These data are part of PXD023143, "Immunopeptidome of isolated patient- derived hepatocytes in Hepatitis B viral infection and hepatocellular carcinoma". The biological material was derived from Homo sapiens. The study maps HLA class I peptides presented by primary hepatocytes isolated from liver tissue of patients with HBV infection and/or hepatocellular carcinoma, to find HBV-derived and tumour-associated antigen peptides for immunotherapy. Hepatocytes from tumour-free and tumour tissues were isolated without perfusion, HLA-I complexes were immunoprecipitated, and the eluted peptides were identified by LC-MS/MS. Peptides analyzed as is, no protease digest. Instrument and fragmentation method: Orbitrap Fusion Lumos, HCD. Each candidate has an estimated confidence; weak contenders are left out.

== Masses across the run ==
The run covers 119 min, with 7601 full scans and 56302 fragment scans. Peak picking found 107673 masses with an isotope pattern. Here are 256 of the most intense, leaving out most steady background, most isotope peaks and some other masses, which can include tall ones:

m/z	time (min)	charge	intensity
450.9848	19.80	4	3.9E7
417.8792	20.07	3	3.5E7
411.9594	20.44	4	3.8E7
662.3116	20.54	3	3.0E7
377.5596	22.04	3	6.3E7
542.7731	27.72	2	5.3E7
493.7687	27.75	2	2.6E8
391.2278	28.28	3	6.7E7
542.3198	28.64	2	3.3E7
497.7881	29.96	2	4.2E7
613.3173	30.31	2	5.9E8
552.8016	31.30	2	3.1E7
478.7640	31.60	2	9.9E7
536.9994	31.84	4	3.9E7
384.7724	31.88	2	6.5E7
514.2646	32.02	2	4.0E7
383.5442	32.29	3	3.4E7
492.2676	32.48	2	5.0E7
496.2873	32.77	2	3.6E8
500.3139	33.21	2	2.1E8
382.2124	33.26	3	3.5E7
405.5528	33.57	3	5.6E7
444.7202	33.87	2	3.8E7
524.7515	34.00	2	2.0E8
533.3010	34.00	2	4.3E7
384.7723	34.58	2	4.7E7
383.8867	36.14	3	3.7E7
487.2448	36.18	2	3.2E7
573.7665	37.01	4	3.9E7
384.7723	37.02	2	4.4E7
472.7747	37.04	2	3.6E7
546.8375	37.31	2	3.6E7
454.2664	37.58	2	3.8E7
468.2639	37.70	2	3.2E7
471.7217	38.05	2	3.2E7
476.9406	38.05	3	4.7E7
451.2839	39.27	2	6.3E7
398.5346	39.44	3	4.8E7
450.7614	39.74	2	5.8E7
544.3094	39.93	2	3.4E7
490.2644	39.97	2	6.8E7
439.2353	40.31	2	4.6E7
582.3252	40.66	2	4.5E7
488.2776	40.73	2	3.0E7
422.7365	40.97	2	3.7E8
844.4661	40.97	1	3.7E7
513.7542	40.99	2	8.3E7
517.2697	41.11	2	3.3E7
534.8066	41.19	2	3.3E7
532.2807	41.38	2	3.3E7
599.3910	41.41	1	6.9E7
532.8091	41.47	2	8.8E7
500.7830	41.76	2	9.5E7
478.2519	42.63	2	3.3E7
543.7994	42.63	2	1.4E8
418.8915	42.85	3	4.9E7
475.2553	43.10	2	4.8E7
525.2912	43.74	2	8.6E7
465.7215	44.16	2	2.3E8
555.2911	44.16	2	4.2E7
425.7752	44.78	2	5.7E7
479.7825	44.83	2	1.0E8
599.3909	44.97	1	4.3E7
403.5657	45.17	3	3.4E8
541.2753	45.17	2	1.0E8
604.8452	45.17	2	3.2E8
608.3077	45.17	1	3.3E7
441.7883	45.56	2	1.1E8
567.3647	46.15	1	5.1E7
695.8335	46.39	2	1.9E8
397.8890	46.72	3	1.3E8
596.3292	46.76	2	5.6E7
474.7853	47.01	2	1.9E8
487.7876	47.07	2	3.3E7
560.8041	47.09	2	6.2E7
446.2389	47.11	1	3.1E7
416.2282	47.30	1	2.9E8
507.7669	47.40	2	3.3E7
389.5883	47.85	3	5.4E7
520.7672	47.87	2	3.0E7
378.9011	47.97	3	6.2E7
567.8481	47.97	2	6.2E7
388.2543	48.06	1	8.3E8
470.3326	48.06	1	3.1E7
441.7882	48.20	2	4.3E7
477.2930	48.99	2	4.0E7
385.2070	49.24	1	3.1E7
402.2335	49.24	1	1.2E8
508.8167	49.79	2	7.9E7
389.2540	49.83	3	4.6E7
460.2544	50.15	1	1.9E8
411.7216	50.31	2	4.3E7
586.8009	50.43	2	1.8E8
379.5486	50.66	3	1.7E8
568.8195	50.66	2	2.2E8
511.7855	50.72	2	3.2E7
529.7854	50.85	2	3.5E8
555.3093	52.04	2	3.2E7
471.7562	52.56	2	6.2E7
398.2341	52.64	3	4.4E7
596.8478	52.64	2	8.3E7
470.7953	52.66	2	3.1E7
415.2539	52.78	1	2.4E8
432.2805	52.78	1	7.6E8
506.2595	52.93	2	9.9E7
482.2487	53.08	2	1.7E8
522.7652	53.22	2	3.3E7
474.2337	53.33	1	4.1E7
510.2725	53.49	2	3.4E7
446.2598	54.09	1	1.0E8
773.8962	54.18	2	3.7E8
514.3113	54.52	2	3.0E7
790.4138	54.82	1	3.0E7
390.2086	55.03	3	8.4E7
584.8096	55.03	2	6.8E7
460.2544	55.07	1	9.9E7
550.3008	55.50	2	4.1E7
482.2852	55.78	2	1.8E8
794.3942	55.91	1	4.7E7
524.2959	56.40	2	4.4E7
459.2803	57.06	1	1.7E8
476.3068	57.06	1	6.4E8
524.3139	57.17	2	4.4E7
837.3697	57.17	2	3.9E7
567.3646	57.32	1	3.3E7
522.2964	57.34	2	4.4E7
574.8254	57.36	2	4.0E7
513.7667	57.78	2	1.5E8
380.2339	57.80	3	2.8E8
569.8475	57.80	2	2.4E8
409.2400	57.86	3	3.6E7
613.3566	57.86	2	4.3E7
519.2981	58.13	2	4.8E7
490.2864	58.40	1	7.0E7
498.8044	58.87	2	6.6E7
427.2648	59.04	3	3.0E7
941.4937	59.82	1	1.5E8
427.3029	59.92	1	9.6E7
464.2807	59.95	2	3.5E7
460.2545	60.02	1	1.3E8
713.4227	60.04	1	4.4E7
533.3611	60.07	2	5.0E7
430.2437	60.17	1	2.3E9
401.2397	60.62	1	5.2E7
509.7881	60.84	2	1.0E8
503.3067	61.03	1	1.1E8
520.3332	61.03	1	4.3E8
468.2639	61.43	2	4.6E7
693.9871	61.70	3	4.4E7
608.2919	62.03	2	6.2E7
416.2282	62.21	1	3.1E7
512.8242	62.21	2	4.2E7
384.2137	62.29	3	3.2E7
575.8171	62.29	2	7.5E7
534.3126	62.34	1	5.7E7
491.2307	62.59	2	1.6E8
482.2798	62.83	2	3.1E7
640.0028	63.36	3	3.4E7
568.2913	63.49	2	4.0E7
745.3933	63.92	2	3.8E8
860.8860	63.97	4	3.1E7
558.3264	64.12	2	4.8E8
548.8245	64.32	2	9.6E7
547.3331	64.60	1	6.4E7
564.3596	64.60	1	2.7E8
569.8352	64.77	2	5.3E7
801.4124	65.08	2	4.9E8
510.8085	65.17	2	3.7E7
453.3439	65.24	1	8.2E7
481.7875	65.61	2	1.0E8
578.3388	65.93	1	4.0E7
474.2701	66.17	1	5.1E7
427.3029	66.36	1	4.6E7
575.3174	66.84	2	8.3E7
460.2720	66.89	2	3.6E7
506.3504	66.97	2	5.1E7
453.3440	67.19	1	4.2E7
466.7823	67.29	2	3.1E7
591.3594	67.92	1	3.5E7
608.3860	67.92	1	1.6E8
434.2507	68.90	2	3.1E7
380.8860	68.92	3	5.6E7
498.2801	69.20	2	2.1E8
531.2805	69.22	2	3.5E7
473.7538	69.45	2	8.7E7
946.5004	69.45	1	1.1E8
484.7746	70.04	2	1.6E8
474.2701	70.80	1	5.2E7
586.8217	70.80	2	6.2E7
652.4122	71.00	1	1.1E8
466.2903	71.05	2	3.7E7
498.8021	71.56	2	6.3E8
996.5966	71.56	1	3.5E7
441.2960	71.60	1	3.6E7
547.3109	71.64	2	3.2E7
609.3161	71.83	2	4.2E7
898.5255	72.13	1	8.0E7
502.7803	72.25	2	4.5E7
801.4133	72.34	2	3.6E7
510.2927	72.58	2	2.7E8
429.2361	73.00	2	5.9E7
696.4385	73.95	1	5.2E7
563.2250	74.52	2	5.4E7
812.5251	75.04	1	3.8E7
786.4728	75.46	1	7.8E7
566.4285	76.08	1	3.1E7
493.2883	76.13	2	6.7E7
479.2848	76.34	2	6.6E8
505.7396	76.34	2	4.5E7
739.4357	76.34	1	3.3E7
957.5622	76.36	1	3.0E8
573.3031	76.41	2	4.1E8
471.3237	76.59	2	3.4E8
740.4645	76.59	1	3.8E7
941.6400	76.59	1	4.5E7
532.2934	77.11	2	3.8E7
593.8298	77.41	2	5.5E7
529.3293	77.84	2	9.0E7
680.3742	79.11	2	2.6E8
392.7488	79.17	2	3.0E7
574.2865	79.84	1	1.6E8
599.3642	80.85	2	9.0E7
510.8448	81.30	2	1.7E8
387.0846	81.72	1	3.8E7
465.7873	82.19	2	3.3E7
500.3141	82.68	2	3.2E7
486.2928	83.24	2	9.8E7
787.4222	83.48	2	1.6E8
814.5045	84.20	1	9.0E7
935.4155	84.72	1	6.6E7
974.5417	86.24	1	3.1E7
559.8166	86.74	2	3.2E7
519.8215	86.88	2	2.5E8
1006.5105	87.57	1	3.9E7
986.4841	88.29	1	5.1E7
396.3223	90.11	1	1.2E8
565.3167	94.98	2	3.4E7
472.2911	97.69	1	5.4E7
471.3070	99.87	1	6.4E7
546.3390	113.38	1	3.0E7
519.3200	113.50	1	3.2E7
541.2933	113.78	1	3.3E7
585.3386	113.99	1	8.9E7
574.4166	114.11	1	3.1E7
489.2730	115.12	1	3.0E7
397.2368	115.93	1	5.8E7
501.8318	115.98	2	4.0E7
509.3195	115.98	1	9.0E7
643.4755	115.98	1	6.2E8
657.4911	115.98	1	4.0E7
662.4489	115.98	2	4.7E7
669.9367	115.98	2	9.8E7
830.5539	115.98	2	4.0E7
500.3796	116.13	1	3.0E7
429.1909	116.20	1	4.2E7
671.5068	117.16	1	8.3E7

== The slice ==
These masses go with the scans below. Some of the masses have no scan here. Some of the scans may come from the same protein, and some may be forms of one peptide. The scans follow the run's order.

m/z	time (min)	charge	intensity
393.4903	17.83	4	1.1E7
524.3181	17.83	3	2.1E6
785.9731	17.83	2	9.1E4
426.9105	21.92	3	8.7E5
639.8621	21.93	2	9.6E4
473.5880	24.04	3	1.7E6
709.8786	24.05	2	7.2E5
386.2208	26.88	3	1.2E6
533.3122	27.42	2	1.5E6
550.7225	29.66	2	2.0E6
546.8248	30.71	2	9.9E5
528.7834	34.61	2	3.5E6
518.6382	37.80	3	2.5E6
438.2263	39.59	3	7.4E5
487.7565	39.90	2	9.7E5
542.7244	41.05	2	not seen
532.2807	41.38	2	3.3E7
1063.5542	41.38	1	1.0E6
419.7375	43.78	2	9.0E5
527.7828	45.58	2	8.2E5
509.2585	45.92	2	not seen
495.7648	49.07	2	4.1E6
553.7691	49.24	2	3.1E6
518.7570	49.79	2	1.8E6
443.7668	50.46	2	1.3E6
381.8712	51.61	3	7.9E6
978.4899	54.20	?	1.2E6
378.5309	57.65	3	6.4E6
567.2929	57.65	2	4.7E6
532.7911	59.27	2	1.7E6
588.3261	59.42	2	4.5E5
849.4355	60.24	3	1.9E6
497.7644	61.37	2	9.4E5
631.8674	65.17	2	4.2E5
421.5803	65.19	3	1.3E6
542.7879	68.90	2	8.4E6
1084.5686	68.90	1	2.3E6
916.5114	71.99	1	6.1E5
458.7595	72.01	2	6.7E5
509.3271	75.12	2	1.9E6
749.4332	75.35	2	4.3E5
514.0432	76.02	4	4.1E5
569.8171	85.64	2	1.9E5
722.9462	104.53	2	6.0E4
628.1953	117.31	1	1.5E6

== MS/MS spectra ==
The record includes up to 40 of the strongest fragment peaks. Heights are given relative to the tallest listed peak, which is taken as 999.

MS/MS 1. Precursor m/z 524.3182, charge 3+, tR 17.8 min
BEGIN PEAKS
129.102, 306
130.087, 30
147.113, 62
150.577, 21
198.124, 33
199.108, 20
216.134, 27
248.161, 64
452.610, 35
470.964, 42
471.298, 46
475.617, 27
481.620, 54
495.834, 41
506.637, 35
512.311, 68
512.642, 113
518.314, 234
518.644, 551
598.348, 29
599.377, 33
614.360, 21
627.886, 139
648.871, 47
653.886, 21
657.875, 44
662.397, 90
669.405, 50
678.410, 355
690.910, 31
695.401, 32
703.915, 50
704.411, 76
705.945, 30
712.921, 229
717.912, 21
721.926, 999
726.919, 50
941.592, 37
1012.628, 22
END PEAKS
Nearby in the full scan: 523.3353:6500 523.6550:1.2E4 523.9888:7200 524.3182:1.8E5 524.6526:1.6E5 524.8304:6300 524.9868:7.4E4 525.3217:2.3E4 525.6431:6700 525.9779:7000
First choice: KSTGGKAPRKQLATK (confidence 0.99)
Annotation: [(129.102, "y1-H2O+"), (130.087, "y1-NH3+"), (147.113, "y1+"), (198.124, "b2-H2O+"), (199.108, "b2-NH3+"), (216.134, "b2+"), (248.161, "y2+"), (452.610, "y13+++"), (471.298, "y8++"), (481.620, "y14+++"), (518.314, "precursor-H2O+++"), (518.644, "precursor-NH3+++"), (599.377, "y11++"), (627.886, "y12++"), (653.886, "b13-NH3++"), (662.397, "b13++"), (669.405, "y13-H2O++"), (678.410, "y13++"), (703.915, "b14-H2O++"), (704.411, "b14-NH3++"), (712.921, "b14++"), (721.926, "y14++"), (941.592, "y8+"), (1012.628, "y9+")]

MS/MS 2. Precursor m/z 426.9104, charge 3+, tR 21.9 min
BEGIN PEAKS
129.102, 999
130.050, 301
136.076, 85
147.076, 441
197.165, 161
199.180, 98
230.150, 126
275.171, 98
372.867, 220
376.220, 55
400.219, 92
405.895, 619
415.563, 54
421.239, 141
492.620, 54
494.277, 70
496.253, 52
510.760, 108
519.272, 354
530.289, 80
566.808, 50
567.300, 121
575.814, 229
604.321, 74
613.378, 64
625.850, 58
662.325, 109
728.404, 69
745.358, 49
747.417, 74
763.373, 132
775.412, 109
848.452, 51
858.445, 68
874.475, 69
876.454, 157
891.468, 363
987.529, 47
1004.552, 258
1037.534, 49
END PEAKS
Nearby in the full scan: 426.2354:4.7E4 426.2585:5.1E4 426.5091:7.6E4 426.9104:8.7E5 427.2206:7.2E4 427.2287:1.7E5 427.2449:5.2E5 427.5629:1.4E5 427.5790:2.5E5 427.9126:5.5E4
First choice: KIYDRQVTKQ (confidence 0.99)
Annotation: [(130.050, "y1-NH3+"), (136.076, "Y immonium"), (147.076, "y1+"), (275.171, "y2+"), (376.220, "y3+"), (421.239, "precursor-NH3+++"), (510.760, "y8-NH3++"), (519.272, "y8++"), (566.808, "y9-H2O++"), (567.300, "y9-NH3++"), (575.814, "y9++"), (874.475, "y7+"), (987.529, "b8-NH3+"), (1004.552, "b8+"), (1037.534, "y8+")]

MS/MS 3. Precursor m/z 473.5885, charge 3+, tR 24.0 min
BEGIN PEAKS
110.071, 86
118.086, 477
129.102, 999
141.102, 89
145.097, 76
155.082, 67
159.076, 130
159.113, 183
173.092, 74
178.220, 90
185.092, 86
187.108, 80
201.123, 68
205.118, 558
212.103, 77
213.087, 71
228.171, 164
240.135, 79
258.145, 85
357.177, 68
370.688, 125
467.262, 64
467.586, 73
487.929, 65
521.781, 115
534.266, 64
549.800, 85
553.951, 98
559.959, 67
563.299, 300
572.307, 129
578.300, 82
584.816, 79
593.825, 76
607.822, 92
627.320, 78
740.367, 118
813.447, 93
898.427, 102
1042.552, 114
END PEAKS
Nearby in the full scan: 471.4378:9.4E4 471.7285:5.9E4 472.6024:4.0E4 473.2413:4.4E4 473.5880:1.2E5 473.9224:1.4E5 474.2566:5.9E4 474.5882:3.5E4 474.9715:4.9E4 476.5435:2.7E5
First choice: VKEAKEQTGATASV (confidence 0.90)
Annotation: [(118.086, "y1+"), (145.097, "internal AT-CO"), (155.082, "internal AT-H2O"), (159.076, "internal TG"), (173.092, "internal AT"), (187.108, "y2-H2O+"), (205.118, "y2+"), (228.171, "b2+"), (258.145, "y3-H2O+"), (467.586, "precursor-H2O+++"), (521.781, "b10++"), (563.299, "b11-H2O++"), (572.307, "b11++"), (607.822, "b12++"), (813.447, "b7+"), (1042.552, "b10+")]

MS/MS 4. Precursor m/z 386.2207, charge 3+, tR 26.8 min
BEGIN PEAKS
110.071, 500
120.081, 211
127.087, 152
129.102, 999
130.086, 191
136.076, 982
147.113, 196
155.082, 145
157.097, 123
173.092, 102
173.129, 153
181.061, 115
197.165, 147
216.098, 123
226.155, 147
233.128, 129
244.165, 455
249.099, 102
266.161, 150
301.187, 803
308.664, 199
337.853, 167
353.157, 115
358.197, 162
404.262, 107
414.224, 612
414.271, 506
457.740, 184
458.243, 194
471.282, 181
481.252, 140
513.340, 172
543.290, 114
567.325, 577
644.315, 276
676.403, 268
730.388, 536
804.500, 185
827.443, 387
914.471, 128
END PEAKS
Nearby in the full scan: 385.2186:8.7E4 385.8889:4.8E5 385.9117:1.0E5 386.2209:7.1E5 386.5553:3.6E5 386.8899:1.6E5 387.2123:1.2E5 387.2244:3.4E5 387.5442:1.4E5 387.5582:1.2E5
First choice: SQHKYVIGPK (confidence 0.99)
Annotation: [(110.071, "H immonium"), (127.087, "internal GP-CO"), (129.102, "y1-H2O+"), (130.086, "y1-NH3+"), (136.076, "Y immonium"), (147.113, "y1+"), (155.082, "internal GP"), (216.098, "b2+"), (226.155, "y2-H2O+"), (244.165, "y2+"), (266.161, "internal HK"), (301.187, "y3+"), (353.157, "b3+"), (414.271, "y4+"), (471.282, "y8++"), (481.252, "b4+"), (513.340, "y5+"), (644.315, "b5+"), (676.403, "y6+"), (804.500, "y7+")]
Likely co-fragmented peptide: KISPYYRTK (3+), giving y3+ 404.262, y4+ 567.325, y5+ 730.388, y6+ 827.443, y7+ 914.471

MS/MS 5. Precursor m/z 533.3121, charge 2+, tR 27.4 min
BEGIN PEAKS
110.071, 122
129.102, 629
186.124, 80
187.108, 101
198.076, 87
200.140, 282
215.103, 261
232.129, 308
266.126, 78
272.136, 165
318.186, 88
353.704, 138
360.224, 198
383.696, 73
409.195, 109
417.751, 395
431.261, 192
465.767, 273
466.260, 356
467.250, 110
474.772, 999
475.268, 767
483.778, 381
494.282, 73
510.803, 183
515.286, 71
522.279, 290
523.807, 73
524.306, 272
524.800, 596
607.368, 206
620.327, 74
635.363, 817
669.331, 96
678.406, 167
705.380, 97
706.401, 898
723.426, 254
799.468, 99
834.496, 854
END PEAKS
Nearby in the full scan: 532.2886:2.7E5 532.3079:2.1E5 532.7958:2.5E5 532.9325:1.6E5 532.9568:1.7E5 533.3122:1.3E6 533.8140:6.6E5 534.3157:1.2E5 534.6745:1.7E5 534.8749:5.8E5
First choice: RDHLIAKNV (confidence 0.99)
Annotation: [(110.071, "H immonium"), (200.140, "internal AK"), (215.103, "y2-NH3+"), (232.129, "y2+"), (272.136, "b2+"), (318.186, "b5++"), (353.704, "b6++"), (360.224, "y3+"), (409.195, "b3+"), (417.751, "b7++"), (431.261, "y4+"), (465.767, "b8-H2O++"), (466.260, "b8-NH3++"), (474.772, "b8++"), (494.282, "a4+"), (522.279, "b4+"), (524.306, "precursor-H2O++"), (524.800, "precursor-NH3++"), (607.368, "a5+"), (635.363, "b5+"), (678.406, "a6+"), (706.401, "b6+"), (834.496, "b7+")]

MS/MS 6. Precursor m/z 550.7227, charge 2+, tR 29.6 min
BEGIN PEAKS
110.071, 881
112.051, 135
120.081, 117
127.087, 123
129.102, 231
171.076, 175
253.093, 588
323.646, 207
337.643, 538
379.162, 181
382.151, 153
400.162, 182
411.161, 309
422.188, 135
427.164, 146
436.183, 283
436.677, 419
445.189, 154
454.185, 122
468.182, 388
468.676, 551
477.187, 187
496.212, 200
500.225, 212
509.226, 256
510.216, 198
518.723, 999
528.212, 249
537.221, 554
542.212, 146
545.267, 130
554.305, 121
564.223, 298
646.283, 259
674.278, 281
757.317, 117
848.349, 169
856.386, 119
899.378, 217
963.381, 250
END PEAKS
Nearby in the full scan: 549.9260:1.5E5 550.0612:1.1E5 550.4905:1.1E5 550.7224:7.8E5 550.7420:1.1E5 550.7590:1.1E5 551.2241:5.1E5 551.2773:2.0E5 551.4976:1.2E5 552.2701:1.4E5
First choice: HDFHHM[+15.9949]NF (confidence 0.99)
Annotation: [(110.071, "H immonium"), (120.081, "F immonium"), (253.093, "b2+"), (337.643, "b5++"), (382.151, "b3-H2O+"), (400.162, "b3+"), (411.161, "b6++"), (427.164, "y3+"), (468.182, "b7++"), (500.225, "y4-CH4SO+"), (509.226, "a4+"), (518.723, "precursor-CH4SO++"), (537.221, "b4+"), (542.212, "precursor-NH3++"), (564.223, "y4+"), (646.283, "a5+"), (674.278, "b5+"), (757.317, "b6-CH4SO+"), (848.349, "y6+"), (899.378, "y7-CH4SO+"), (963.381, "y7+")]

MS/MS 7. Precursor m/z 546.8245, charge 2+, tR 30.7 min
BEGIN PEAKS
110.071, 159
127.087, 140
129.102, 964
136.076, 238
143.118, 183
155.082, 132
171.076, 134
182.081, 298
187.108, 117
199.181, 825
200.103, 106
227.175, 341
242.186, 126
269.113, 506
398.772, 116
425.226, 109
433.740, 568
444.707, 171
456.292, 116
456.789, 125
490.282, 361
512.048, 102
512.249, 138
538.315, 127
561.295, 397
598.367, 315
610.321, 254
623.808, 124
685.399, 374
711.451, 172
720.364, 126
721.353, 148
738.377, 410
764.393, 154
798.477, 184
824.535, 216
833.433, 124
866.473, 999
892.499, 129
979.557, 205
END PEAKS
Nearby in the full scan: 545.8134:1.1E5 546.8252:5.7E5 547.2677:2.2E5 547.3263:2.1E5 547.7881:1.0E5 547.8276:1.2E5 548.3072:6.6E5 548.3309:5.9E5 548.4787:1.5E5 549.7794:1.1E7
First choice: ILKQKNVSY (confidence 0.99)
Annotation: [(136.076, "Y immonium"), (182.081, "y1+"), (187.108, "internal VS"), (199.181, "a2+"), (227.175, "b2+"), (242.186, "internal LK"), (269.113, "y2+"), (425.226, "y7-NH3++"), (433.740, "y7++"), (456.292, "b8++"), (456.789, "b8++ M+1"), (490.282, "y8++"), (538.315, "precursor-NH3++"), (610.321, "y5+"), (720.364, "y6-H2O+"), (721.353, "y6-NH3+"), (738.377, "y6+"), (824.535, "b7+"), (866.473, "y7+"), (979.557, "y8+")]

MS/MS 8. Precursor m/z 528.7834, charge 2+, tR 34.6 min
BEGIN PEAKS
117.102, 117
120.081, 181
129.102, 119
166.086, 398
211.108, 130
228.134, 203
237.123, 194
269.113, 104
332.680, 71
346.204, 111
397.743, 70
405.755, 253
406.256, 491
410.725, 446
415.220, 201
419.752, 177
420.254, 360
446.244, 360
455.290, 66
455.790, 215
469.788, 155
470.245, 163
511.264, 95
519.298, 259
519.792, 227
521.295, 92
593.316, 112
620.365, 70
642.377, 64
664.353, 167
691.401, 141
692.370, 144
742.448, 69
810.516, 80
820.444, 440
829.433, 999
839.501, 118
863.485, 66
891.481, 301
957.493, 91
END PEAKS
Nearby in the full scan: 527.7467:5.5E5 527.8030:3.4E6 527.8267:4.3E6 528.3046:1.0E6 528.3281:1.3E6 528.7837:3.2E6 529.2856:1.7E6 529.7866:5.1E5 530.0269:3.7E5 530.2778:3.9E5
First choice: VQHRVAEAF (confidence 0.99)
Annotation: [(120.081, "F immonium"), (166.086, "y1+"), (211.108, "b2-NH3+"), (228.134, "b2+"), (237.123, "y2+"), (346.204, "b6++"), (410.725, "b7++"), (415.220, "y7++"), (446.244, "b8++"), (470.245, "y8-H2O++"), (521.295, "b4+"), (620.365, "b5+"), (691.401, "b6+"), (692.370, "y6+"), (820.444, "b7+"), (829.433, "y7+"), (863.485, "a8+"), (891.481, "b8+"), (957.493, "y8+")]

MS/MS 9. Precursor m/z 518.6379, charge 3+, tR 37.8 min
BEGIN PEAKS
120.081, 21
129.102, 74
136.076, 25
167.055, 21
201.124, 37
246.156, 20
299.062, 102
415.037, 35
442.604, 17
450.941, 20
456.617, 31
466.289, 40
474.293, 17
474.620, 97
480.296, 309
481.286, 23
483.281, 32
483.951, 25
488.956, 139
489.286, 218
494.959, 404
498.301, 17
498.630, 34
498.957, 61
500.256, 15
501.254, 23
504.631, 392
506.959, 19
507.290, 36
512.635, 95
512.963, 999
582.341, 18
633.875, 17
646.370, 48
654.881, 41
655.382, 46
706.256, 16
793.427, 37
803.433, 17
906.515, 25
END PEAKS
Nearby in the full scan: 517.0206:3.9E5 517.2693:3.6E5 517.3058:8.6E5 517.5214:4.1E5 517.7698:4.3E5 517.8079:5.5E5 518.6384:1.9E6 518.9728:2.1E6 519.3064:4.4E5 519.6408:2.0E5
First choice: DIQLARRIRGERA (confidence 0.60)
Annotation: [(201.124, "a2+"), (246.156, "y2+"), (442.604, "y11+++"), (480.296, "y12+++"), (498.301, "y8-H2O++"), (512.635, "precursor-H2O+++"), (512.963, "precursor-NH3+++"), (646.370, "b11-NH3++"), (654.881, "b11++"), (655.382, "b11++ M+1")]

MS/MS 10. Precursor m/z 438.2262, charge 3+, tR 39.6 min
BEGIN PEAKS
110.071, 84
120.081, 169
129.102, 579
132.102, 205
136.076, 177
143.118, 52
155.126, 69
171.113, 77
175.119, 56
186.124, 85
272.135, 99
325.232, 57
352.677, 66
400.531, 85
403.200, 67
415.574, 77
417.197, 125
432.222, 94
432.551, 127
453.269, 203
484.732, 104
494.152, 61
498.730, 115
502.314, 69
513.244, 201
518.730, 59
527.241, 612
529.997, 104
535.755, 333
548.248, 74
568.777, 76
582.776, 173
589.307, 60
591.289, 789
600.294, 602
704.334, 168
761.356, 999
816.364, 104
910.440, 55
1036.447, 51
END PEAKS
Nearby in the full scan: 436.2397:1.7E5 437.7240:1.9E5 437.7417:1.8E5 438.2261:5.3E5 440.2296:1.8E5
First choice: RDFEREYGKL (confidence 0.99)
Annotation: [(120.081, "F immonium"), (132.102, "y1+"), (136.076, "Y immonium"), (186.124, "internal GK"), (272.135, "b2+"), (352.677, "b5++"), (417.197, "b6++"), (432.222, "precursor-H2O+++"), (432.551, "precursor-NH3+++"), (498.730, "b7++"), (518.730, "b8-NH3++"), (527.241, "b8++"), (548.248, "b4+"), (582.776, "b9-NH3++"), (591.289, "b9++"), (816.364, "b6-NH3+"), (1036.447, "b8-NH3+")]

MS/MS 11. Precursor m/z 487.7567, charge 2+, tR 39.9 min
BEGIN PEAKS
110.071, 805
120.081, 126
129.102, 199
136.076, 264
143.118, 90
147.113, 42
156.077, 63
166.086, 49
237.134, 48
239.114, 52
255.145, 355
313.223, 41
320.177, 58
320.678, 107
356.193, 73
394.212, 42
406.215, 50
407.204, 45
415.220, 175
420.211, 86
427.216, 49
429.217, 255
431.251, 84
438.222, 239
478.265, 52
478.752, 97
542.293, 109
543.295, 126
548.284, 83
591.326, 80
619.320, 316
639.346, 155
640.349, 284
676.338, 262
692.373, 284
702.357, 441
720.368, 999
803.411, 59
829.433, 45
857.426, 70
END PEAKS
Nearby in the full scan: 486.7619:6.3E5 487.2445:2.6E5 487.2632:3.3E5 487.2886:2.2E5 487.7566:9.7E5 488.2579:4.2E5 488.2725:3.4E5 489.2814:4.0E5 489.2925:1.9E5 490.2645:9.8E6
First choice: RDYLATHV (confidence 0.98)
Annotation: [(110.071, "H immonium"), (136.076, "Y immonium"), (237.134, "y2-H2O+"), (239.114, "internal TH"), (255.145, "y2+"), (356.193, "y3+"), (407.204, "a3+"), (420.211, "b7-H2O++"), (429.217, "b7++"), (478.752, "precursor-H2O++"), (548.284, "b4+"), (591.326, "a5+"), (619.320, "b5+"), (692.373, "a6+"), (702.357, "b6-H2O+"), (720.368, "b6+"), (829.433, "a7+"), (857.426, "b7+")]

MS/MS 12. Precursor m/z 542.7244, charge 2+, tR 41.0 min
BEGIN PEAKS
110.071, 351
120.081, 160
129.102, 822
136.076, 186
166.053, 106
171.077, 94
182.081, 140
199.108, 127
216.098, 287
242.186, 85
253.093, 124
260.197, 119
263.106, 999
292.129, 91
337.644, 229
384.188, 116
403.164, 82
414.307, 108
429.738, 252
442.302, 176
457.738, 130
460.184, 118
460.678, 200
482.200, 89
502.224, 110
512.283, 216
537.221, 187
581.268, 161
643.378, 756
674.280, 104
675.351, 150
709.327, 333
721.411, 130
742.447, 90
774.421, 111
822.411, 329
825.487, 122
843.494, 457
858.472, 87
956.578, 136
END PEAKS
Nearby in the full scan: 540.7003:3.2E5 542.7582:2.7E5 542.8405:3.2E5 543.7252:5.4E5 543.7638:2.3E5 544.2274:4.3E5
Compared with scan 6, the neutral mass is about 16.00 Da lighter. The peaks in common include scan 6's b2+, b4+, b5+ and b5++. Moved by the same mass, divided by the ion's charge: scan 6's b6++ to 403.164, b7++ to 460.184.
First choice: HDFHHMNF (confidence 0.95)
Annotation: [(110.071, "H immonium"), (120.081, "F immonium"), (253.093, "b2+"), (263.106, "y2-NH3+"), (337.644, "b5++"), (403.164, "b6++"), (460.184, "b7++"), (537.221, "b4+"), (674.280, "b5+")]

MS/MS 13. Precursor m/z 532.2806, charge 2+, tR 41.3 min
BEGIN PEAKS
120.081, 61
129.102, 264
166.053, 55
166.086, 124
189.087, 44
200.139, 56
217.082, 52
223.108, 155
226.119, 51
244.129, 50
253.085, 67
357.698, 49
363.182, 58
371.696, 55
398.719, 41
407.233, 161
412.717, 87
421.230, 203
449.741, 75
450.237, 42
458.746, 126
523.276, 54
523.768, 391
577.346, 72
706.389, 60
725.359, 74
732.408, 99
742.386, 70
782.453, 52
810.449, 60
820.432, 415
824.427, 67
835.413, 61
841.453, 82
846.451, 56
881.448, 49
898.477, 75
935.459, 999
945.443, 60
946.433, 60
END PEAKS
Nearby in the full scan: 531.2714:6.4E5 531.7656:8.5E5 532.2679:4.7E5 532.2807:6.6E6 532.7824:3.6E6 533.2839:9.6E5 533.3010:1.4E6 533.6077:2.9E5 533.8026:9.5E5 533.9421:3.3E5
First choice: KDNERVVGF (confidence 0.99)
Annotation: [(120.081, "F immonium"), (166.086, "y1+"), (223.108, "y2+"), (226.119, "b2-H2O+"), (244.129, "b2+"), (363.182, "b6-NH3++"), (371.696, "b6++"), (412.717, "b7-NH3++"), (421.230, "b7++"), (449.741, "b8++"), (523.276, "precursor-H2O++"), (523.768, "precursor-NH3++"), (577.346, "y5+"), (706.389, "y6+"), (725.359, "b6-NH3+"), (742.386, "b6+"), (820.432, "y7+"), (824.427, "b7-NH3+"), (841.453, "b7+"), (881.448, "b8-NH3+"), (898.477, "b8+"), (935.459, "y8+")]

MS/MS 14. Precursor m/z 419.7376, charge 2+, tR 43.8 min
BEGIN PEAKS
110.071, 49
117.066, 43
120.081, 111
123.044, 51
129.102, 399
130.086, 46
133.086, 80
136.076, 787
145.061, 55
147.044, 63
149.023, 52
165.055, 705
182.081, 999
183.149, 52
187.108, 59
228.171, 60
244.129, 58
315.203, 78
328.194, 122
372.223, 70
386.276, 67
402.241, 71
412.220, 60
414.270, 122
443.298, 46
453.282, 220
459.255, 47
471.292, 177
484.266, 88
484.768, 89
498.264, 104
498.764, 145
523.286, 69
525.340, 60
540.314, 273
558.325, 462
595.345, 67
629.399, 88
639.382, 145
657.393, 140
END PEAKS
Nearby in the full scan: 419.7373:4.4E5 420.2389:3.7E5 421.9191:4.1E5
First choice: SGVKVSVY (confidence 0.99)
Annotation: [(117.066, "a2+"), (136.076, "Y immonium"), (145.061, "b2+"), (182.081, "y1+"), (187.108, "internal VS"), (228.171, "internal VK"), (244.129, "b3+"), (315.203, "internal KVS"), (372.223, "b4+"), (414.270, "internal VKVS"), (443.298, "a5+"), (453.282, "b5-H2O+"), (471.292, "b5+"), (540.314, "b6-H2O+"), (558.325, "b6+"), (595.345, "y5+"), (629.399, "a7+"), (639.382, "b7-H2O+"), (657.393, "b7+")]

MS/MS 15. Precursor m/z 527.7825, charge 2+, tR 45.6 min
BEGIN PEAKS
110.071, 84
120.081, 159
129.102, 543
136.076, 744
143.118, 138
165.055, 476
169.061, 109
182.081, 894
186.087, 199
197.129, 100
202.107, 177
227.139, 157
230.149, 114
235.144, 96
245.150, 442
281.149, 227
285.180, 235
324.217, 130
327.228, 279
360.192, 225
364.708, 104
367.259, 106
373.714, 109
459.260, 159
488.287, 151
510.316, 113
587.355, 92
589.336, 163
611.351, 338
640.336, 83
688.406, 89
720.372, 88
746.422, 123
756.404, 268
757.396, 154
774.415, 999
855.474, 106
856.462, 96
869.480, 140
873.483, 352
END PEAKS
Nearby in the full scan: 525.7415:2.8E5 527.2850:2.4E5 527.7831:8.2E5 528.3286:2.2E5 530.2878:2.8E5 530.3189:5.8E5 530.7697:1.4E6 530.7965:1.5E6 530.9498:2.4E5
First choice: GQTKPVYVY (confidence 0.99)
Annotation: [(136.076, "Y immonium"), (169.061, "b2-NH3+"), (182.081, "y1+"), (186.087, "b2+"), (197.129, "internal PV"), (230.149, "internal TK"), (281.149, "y2+"), (360.192, "internal PVY"), (459.260, "internal PVYV"), (488.287, "internal KPVY"), (611.351, "b6+"), (640.336, "y5+"), (746.422, "a7+"), (756.404, "b7-H2O+"), (774.415, "b7+"), (855.474, "b8-H2O+"), (856.462, "b8-NH3+"), (869.480, "y7+"), (873.483, "b8+")]

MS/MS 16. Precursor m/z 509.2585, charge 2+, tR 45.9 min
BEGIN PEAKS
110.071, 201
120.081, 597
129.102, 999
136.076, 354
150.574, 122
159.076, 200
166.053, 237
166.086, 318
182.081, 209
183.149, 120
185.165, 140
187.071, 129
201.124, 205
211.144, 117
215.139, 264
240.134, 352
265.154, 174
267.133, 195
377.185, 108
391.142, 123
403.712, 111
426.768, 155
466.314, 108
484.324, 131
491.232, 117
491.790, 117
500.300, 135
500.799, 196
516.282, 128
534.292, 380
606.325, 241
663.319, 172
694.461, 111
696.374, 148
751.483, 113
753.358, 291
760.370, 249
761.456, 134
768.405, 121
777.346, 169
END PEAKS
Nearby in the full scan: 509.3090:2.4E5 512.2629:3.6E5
First choice: KEPPPGM[+15.9949]FV (confidence 0.99)
Annotation: [(120.081, "F immonium"), (240.134, "b2-H2O+"), (265.154, "y2+"), (377.185, "b7++"), (606.325, "b6+"), (663.319, "y6+"), (696.374, "y7-CH4SO+"), (753.358, "b7+"), (760.370, "y7+")]
Likely co-fragmented peptide: KQKVPLGTF (2+), giving y1+ 166.086, y2+ 267.133, b4+ 484.324, y5+ 534.292, b6+ 694.461, b7+ 751.483, y7+ 761.456

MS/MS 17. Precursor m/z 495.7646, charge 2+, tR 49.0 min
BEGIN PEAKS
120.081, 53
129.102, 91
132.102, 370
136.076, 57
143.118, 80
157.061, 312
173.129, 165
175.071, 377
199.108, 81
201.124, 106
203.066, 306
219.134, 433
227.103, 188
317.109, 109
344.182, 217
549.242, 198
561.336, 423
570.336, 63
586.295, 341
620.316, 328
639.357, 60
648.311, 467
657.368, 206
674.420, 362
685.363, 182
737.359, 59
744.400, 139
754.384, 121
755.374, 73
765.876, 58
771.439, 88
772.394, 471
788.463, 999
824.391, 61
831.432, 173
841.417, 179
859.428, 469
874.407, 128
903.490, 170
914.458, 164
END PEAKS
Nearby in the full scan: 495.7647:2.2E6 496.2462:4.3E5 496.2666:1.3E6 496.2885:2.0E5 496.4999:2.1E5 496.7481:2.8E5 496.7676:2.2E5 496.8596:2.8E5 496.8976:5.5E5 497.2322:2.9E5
First choice: SDNLRVSSL (confidence 0.99)
Annotation: [(132.102, "y1+"), (175.071, "a2+"), (201.124, "y2-H2O+"), (203.066, "b2+"), (219.134, "y2+"), (317.109, "b3+"), (561.336, "y5+"), (586.295, "b5+"), (657.368, "a6+"), (674.420, "y6+"), (685.363, "b6+"), (744.400, "a7+"), (754.384, "b7-H2O+"), (755.374, "b7-NH3+"), (771.439, "y7-NH3+"), (772.394, "b7+"), (788.463, "y7+"), (831.432, "a8+"), (841.417, "b8-H2O+"), (859.428, "b8+"), (903.490, "y8+")]

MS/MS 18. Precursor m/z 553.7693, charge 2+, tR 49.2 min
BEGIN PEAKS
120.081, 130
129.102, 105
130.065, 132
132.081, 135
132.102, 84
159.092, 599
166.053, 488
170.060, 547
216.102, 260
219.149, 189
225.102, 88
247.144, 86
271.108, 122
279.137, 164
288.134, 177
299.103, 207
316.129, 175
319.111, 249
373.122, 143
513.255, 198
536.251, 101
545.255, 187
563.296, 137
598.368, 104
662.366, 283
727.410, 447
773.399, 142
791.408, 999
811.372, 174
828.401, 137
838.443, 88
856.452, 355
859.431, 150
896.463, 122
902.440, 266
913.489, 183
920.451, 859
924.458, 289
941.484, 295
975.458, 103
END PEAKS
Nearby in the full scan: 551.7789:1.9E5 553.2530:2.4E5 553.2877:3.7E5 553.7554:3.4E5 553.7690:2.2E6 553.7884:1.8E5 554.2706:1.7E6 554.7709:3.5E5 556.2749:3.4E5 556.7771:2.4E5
First choice: WEEVRGALM[+15.9949] (confidence 0.99)
Annotation: [(159.092, "W immonium"), (166.053, "y1+"), (279.137, "y2+"), (288.134, "a2+"), (316.129, "b2+"), (545.255, "precursor-NH3++"), (563.296, "y5+"), (598.368, "y6-CH4SO+"), (662.366, "y6+"), (727.410, "y7-CH4SO+"), (773.399, "y7-H2O+"), (791.408, "y7+"), (811.372, "b7-NH3+"), (828.401, "b7+"), (856.452, "y8-CH4SO+"), (902.440, "y8-H2O+"), (913.489, "a8+"), (920.451, "y8+"), (924.458, "b8-NH3+"), (941.484, "b8+")]

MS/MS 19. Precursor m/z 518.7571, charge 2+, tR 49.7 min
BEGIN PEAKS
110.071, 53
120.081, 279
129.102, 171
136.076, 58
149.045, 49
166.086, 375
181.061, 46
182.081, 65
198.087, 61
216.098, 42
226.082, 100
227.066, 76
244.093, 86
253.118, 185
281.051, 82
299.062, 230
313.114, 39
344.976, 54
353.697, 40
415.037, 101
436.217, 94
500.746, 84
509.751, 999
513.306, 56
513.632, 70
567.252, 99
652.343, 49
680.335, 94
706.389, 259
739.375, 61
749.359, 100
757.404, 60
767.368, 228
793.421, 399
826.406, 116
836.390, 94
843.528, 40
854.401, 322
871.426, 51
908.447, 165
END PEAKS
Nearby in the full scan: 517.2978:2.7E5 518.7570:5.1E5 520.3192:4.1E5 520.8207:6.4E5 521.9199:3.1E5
First choice: QDSPRLSSF (confidence 0.99)
Annotation: [(120.081, "F immonium"), (166.086, "y1+"), (216.098, "a2+"), (226.082, "b2-H2O+"), (227.066, "b2-NH3+"), (244.093, "b2+"), (253.118, "y2+"), (313.114, "b3-H2O+"), (353.697, "y6++"), (436.217, "b8++"), (509.751, "precursor-H2O++"), (567.252, "b5-NH3+"), (680.335, "b6-NH3+"), (706.389, "y6+"), (767.368, "b7-NH3+"), (793.421, "y7+"), (854.401, "b8-NH3+"), (871.426, "b8+"), (908.447, "y8+")]

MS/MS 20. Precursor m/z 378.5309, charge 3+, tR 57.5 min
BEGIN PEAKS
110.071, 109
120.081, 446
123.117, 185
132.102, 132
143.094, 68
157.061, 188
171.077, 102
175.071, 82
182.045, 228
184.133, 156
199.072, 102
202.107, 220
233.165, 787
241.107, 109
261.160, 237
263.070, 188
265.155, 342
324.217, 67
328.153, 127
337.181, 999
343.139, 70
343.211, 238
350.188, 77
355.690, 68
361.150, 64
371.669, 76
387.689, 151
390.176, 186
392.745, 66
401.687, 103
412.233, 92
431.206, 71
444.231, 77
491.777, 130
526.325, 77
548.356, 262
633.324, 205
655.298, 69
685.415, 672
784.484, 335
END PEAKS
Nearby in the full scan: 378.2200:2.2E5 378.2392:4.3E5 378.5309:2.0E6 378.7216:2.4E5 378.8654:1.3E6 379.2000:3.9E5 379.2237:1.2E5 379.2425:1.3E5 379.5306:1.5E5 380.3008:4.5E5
First choice: SDM[+15.9949]VHRFLL (confidence 0.99)
Annotation: [(110.071, "H immonium"), (120.081, "F immonium"), (132.102, "y1+"), (175.071, "a2+"), (343.211, "y5++"), (371.669, "b6++"), (392.745, "y6++"), (548.356, "y4+"), (685.415, "y5+"), (784.484, "y6+")]

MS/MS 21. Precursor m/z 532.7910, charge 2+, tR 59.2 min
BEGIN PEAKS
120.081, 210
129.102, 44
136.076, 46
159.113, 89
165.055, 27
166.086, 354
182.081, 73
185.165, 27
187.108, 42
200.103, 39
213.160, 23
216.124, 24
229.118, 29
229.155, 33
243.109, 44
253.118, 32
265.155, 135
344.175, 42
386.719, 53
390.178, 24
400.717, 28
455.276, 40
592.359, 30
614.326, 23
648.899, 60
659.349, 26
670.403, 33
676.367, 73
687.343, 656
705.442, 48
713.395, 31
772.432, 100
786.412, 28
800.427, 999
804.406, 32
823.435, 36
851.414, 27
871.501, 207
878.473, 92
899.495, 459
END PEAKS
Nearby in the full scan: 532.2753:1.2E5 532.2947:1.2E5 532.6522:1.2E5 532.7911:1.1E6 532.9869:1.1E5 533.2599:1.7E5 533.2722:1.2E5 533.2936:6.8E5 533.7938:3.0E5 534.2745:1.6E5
First choice: SVNRTEIVF (confidence 0.99)
Annotation: [(120.081, "F immonium"), (159.113, "a2+"), (166.086, "y1+"), (185.165, "internal IV-CO"), (187.108, "b2+"), (213.160, "internal IV"), (265.155, "y2+"), (344.175, "b6++"), (400.717, "b7++"), (659.349, "a6+"), (687.343, "b6+"), (772.432, "a7+"), (800.427, "b7+"), (871.501, "a8+"), (878.473, "y7+"), (899.495, "b8+")]

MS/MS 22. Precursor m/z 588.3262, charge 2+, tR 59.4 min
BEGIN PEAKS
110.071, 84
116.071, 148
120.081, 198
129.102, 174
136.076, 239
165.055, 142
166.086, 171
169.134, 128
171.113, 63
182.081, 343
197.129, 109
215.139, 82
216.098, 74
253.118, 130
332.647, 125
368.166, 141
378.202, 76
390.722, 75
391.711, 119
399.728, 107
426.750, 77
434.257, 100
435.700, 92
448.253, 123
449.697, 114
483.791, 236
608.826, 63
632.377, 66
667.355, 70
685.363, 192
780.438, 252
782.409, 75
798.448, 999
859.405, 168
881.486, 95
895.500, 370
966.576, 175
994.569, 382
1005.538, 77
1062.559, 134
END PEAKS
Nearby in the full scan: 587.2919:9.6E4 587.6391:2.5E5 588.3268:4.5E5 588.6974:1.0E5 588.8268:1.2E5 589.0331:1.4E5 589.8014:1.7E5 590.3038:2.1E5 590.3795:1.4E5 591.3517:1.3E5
First choice: IGSLRVGDPVY (confidence 0.99)
Annotation: [(136.076, "Y immonium"), (169.134, "internal PV-CO"), (171.113, "b2+"), (182.081, "y1+"), (197.129, "internal PV"), (378.202, "y3+"), (390.722, "b8-H2O++"), (399.728, "b8++"), (448.253, "b9++"), (780.438, "b8-H2O+"), (798.448, "b8+"), (895.500, "b9+"), (966.576, "a10+"), (994.569, "b10+"), (1005.538, "y9+"), (1062.559, "y10+")]

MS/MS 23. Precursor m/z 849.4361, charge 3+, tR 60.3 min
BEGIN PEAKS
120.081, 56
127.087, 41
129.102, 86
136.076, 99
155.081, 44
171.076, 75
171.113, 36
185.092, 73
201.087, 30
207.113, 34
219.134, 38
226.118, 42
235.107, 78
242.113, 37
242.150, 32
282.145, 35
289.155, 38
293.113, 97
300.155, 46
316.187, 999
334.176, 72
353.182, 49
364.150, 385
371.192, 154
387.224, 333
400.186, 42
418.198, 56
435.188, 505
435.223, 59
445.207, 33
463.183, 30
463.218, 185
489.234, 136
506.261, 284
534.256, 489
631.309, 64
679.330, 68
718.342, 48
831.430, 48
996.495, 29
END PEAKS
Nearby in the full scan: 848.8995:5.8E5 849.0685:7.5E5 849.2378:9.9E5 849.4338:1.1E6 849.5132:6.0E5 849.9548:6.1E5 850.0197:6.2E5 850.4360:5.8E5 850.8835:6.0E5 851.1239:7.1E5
First choice: none found

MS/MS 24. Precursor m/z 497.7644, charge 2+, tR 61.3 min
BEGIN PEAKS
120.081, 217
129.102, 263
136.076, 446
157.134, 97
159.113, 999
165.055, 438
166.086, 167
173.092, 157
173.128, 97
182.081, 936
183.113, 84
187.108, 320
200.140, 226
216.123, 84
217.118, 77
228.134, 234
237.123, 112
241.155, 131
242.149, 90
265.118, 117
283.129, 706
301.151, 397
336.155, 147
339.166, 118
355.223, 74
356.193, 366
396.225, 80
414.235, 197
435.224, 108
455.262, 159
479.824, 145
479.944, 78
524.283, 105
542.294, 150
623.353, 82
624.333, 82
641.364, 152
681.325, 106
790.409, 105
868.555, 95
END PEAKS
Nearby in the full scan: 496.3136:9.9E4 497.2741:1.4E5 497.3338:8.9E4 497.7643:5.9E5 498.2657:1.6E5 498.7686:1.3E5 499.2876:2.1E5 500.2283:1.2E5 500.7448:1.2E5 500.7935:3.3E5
First choice: SVNLQVATY (confidence 0.99)
Annotation: [(136.076, "Y immonium"), (159.113, "a2+"), (173.092, "internal AT"), (182.081, "y1+"), (187.108, "b2+"), (200.140, "internal NL-CO"), (228.134, "internal NL"), (242.149, "internal LQ"), (265.118, "y2-H2O+"), (283.129, "y2+"), (301.151, "b3+"), (336.155, "y3-H2O+"), (356.193, "internal NLQ"), (396.225, "b4-H2O+"), (414.235, "b4+"), (435.224, "y4-H2O+"), (455.262, "internal VNLQ"), (524.283, "b5-H2O+"), (542.294, "b5+"), (623.353, "b6-H2O+"), (624.333, "b6-NH3+"), (641.364, "b6+"), (790.409, "y7-H2O+")]

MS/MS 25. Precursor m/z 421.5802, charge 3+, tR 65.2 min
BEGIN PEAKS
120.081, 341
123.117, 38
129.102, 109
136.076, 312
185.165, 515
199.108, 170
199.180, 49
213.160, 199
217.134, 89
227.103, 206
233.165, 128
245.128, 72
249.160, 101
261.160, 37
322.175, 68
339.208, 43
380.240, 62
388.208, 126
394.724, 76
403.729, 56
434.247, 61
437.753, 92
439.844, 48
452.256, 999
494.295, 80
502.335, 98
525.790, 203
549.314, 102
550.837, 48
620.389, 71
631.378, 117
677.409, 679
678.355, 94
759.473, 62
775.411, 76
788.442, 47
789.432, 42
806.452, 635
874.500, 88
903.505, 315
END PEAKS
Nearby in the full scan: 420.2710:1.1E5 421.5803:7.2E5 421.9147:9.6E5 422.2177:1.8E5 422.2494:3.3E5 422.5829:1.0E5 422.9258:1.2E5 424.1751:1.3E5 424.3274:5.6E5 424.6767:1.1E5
First choice: VLFPEGGFLRK (confidence 0.99)
Annotation: [(120.081, "F immonium"), (129.102, "y1-H2O+"), (185.165, "a2+"), (199.108, "internal PE-CO"), (213.160, "b2+"), (217.134, "internal FP-CO"), (227.103, "internal PE"), (233.165, "internal LF-CO"), (245.128, "internal FP"), (261.160, "internal LF"), (339.208, "y6++"), (394.724, "y7-H2O++"), (403.729, "y7++"), (452.256, "y8++"), (525.790, "y9++"), (620.389, "y5+"), (677.409, "y6+"), (788.442, "y7-H2O+"), (789.432, "y7-NH3+"), (806.452, "y7+"), (903.505, "y8+")]

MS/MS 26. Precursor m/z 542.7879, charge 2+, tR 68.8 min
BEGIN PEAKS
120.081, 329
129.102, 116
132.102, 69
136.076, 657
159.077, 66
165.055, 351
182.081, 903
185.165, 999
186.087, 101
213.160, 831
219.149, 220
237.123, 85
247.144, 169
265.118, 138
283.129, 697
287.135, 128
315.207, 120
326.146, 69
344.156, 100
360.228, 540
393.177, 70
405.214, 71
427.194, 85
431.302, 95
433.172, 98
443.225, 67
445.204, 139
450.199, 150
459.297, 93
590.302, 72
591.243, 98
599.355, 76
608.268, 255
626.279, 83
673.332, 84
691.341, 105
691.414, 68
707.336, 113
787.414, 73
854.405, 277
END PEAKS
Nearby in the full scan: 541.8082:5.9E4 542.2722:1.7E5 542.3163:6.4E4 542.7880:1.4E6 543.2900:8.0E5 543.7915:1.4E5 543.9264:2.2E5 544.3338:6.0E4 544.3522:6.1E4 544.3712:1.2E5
First choice: IVFVGTGQTY (confidence 0.99)
Annotation: [(120.081, "F immonium"), (136.076, "Y immonium"), (159.077, "internal GT"), (182.081, "y1+"), (185.165, "a2+"), (186.087, "internal GQ"), (213.160, "b2+"), (219.149, "internal VF-CO"), (247.144, "internal VF"), (265.118, "y2-H2O+"), (283.129, "y2+"), (287.135, "internal TGQ"), (344.156, "internal GTGQ"), (360.228, "b3+"), (393.177, "y3-H2O+"), (405.214, "internal FVGT"), (431.302, "a4+"), (450.199, "y4-H2O+"), (459.297, "b4+"), (599.355, "b6-H2O+"), (608.268, "y6-H2O+"), (626.279, "y6+"), (707.336, "y7-H2O+"), (854.405, "y8-H2O+")]

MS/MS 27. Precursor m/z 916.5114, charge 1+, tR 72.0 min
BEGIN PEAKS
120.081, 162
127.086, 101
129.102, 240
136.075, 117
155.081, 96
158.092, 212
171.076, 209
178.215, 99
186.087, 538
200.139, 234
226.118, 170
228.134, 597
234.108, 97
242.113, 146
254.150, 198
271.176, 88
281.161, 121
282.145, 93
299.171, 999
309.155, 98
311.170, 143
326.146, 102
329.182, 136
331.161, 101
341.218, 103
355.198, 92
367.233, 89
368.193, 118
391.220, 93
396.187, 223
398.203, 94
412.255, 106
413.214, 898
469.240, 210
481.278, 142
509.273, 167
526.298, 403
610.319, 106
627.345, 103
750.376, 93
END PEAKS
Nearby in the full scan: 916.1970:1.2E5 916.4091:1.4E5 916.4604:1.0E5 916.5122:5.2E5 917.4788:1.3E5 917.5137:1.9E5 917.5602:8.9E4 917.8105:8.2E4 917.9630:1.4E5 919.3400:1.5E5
First choice: NAINITSAL (confidence 0.99)
Annotation: [(158.092, "a2+"), (186.087, "b2+"), (200.139, "internal IN-CO"), (228.134, "internal IN"), (271.176, "a3+"), (299.171, "b3+"), (311.170, "internal NIT-H2O"), (329.182, "internal NIT"), (341.218, "internal INI"), (391.220, "y4+"), (396.187, "b4-NH3+"), (412.255, "internal AINI"), (413.214, "b4+"), (509.273, "b5-NH3+"), (526.298, "b5+"), (610.319, "b6-NH3+"), (627.345, "b6+")]

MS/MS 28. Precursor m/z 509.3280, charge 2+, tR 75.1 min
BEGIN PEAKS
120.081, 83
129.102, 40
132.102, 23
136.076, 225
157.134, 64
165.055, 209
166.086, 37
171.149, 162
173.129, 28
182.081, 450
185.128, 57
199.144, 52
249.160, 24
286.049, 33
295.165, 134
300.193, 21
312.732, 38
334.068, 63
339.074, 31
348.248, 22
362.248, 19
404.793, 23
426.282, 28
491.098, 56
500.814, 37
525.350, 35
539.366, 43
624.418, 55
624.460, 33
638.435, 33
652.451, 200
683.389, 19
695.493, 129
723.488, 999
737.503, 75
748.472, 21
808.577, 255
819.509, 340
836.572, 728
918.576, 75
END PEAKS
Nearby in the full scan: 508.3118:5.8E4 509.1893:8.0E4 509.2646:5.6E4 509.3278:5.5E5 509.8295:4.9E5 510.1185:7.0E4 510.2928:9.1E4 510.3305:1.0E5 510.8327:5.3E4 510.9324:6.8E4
First choice: VVARLLALY (confidence 0.99)
Annotation: [(136.076, "Y immonium"), (157.134, "internal LA-CO"), (171.149, "a2+"), (182.081, "y1+"), (185.128, "internal LA"), (199.144, "b2+"), (295.165, "y2+"), (362.248, "b7++"), (426.282, "b4+"), (500.814, "precursor-NH3++"), (539.366, "b5+"), (624.460, "a6+"), (652.451, "b6+"), (695.493, "a7+"), (723.488, "b7+"), (748.472, "y6+"), (808.577, "a8+"), (819.509, "y7+"), (836.572, "b8+"), (918.576, "y8+")]

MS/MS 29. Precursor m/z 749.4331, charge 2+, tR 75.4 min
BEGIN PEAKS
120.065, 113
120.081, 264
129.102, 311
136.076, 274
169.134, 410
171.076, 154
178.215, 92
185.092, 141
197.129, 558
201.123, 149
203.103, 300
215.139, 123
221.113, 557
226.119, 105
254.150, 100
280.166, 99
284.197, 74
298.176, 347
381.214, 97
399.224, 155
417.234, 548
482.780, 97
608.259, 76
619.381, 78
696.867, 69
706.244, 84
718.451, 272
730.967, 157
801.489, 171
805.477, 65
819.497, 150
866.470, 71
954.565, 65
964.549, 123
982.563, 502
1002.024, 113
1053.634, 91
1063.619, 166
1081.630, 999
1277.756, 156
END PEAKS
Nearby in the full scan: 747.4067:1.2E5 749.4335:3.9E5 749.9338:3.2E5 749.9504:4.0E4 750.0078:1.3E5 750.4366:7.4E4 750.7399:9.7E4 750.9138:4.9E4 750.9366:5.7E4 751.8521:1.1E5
First choice: KLYTLVTYVPVTT (confidence 0.99)
Annotation: [(120.065, "y1+"), (136.076, "Y immonium"), (169.134, "internal VP-CO"), (197.129, "internal VP"), (201.123, "internal VT"), (203.103, "y2-H2O+"), (215.139, "internal TL"), (221.113, "y2+"), (280.166, "internal PVT-H2O"), (298.176, "internal PVT"), (399.224, "y4-H2O+"), (417.234, "y4+"), (482.780, "b8-H2O++"), (619.381, "b5+"), (718.451, "b6+"), (801.489, "b7-H2O+"), (819.497, "b7+"), (954.565, "a8+"), (964.549, "b8-H2O+"), (982.563, "b8+"), (1053.634, "a9+"), (1063.619, "b9-H2O+"), (1081.630, "b9+"), (1277.756, "b11+")]

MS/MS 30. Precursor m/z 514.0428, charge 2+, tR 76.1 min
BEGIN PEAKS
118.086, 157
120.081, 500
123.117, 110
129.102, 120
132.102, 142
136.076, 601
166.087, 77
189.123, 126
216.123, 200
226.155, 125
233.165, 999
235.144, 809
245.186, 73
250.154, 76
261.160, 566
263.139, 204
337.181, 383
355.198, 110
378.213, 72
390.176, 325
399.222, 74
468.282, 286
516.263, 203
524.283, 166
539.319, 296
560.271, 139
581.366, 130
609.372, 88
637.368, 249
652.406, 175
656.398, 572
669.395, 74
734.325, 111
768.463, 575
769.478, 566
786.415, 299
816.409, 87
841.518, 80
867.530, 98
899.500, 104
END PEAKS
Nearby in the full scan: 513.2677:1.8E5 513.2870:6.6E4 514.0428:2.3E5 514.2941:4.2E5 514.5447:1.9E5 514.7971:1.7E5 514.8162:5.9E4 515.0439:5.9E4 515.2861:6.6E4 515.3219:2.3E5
First choice: no peptide assigned

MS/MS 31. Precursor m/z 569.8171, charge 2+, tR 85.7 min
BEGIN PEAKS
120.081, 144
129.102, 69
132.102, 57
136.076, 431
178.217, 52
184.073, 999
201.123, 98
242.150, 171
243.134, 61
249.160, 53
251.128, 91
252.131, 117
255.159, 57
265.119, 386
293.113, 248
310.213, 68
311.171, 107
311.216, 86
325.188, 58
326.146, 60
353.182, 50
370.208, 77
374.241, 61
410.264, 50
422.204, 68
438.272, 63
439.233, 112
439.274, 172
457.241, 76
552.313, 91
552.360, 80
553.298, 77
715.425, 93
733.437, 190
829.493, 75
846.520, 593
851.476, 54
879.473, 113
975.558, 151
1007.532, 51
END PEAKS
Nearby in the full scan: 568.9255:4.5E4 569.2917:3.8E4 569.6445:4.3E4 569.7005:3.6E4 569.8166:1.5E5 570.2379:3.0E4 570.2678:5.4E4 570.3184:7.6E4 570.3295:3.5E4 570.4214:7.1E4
First choice: YELGRLFQL (confidence 0.99)
Annotation: [(120.081, "F immonium"), (132.102, "y1+"), (136.076, "Y immonium"), (242.150, "y2-H2O+"), (243.134, "y2-NH3+"), (265.119, "a2+"), (293.113, "b2+"), (733.437, "y6+"), (829.493, "y7-NH3+"), (846.520, "y7+"), (851.476, "a7+"), (879.473, "b7+"), (975.558, "y8+"), (1007.532, "b8+")]

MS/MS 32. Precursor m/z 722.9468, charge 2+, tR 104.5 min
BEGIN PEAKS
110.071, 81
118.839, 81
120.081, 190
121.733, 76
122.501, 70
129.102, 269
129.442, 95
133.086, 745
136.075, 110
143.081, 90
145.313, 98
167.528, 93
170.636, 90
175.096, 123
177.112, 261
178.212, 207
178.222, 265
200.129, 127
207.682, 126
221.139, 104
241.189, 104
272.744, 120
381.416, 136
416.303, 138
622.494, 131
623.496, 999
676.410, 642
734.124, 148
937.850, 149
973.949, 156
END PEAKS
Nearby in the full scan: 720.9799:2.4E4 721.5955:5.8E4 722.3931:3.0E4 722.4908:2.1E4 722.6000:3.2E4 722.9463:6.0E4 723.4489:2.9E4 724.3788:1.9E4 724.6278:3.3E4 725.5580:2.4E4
First choice: no reliable match

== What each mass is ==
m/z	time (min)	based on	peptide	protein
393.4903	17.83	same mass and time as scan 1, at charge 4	KSTGGKAPRKQLATK	H3C15 (or a close relative)
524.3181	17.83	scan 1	KSTGGKAPRKQLATK	H3C15 (or a close relative)
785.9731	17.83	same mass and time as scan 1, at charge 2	KSTGGKAPRKQLATK	H3C15 (or a close relative)
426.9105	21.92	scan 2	KIYDRQVTKQ	ATRX
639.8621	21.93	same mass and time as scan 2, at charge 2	KIYDRQVTKQ	ATRX
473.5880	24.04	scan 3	VKEAKEQTGATASV	SUCLG1
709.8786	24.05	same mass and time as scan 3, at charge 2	VKEAKEQTGATASV	SUCLG1
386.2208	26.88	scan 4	SQHKYVIGPK	HDLBP
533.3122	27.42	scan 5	RDHLIAKNV	SRPRA
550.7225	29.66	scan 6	HDFHHM[+15.9949]NF	MSMO1
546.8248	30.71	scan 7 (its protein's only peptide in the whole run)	ILKQKNVSY	TASOR (rests on one peptide)
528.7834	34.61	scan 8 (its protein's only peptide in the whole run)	VQHRVAEAF	HYAL1 (rests on one peptide)
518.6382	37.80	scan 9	DIQLARRIRGERA (uncertain)	H3C15 (or a close relative), if the peptide is right
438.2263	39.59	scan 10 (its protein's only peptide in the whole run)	RDFEREYGKL	BIN3 (rests on one peptide)
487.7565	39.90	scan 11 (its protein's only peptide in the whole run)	RDYLATHV	TOR4A (rests on one peptide)
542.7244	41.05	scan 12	HDFHHMNF	MSMO1
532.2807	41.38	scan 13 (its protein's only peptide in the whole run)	KDNERVVGF	TXNRD1 (rests on one peptide)
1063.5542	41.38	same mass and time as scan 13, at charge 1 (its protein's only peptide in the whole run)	KDNERVVGF	TXNRD1 (rests on one peptide)
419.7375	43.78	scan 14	SGVKVSVY	ERAP1
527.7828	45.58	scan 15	GQTKPVYVY	ATRX
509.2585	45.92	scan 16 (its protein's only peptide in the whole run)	KEPPPGM[+15.9949]FV	UBE2Z (rests on one peptide)
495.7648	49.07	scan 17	SDNLRVSSL	TMPRSS3
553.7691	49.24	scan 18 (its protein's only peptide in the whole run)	WEEVRGALM[+15.9949]	TBXAS1 (rests on one peptide)
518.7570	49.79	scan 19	QDSPRLSSF	NFIC
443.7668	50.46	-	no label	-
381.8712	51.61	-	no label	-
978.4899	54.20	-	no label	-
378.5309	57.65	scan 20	SDM[+15.9949]VHRFLL	ERAP1
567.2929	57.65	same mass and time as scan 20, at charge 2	SDM[+15.9949]VHRFLL	ERAP1
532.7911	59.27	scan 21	SVNRTEIVF	HDLBP
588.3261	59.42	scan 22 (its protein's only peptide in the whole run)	IGSLRVGDPVY	MTARC2 (rests on one peptide)
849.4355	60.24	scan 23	no label	-
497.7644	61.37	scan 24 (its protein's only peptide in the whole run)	SVNLQVATY	UFD1 (rests on one peptide)
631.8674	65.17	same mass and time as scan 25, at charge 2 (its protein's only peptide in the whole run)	VLFPEGGFLRK	LPGAT1 (rests on one peptide)
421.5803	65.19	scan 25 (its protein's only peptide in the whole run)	VLFPEGGFLRK	LPGAT1 (rests on one peptide)
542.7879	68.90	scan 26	IVFVGTGQTY	SRPRA
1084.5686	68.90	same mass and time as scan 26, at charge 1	IVFVGTGQTY	SRPRA
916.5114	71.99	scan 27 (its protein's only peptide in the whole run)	NAINITSAL	SGCE (rests on one peptide)
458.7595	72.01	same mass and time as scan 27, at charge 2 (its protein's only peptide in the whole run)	NAINITSAL	SGCE (rests on one peptide)
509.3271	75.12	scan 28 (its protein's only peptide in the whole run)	VVARLLALY	VAT1 (rests on one peptide)
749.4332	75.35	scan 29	KLYTLVTYVPVTT	RPL31
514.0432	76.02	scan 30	no label	-
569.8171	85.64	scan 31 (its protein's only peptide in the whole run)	YELGRLFQL	CNOT6L (rests on one peptide)
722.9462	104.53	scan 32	no label	-
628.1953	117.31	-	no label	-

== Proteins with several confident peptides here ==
- Scans 2 and 15: 2 peptides of Transcriptional regulator ATRX (ATRX, P46100). These scans cover residues 2155-2163 and 2174-2183 of its 2492 residues.
- Scans 4 and 21: 2 peptides of Vigilin (HDLBP, Q00341). These scans cover residues 262-270 and 305-314 of its 1268 residues.
- Scans 5 and 26: 2 peptides of Signal recognition particle receptor subunit alpha (SRPRA, P08240). These scans cover residues 346-354 and 611-620 of its 638 residues.
- Scans 14 and 20: 2 peptides of Endoplasmic reticulum aminopeptidase 1 (ERAP1, Q9NZ08). These scans cover residues 263-270 and 574-582 of its 941 residues.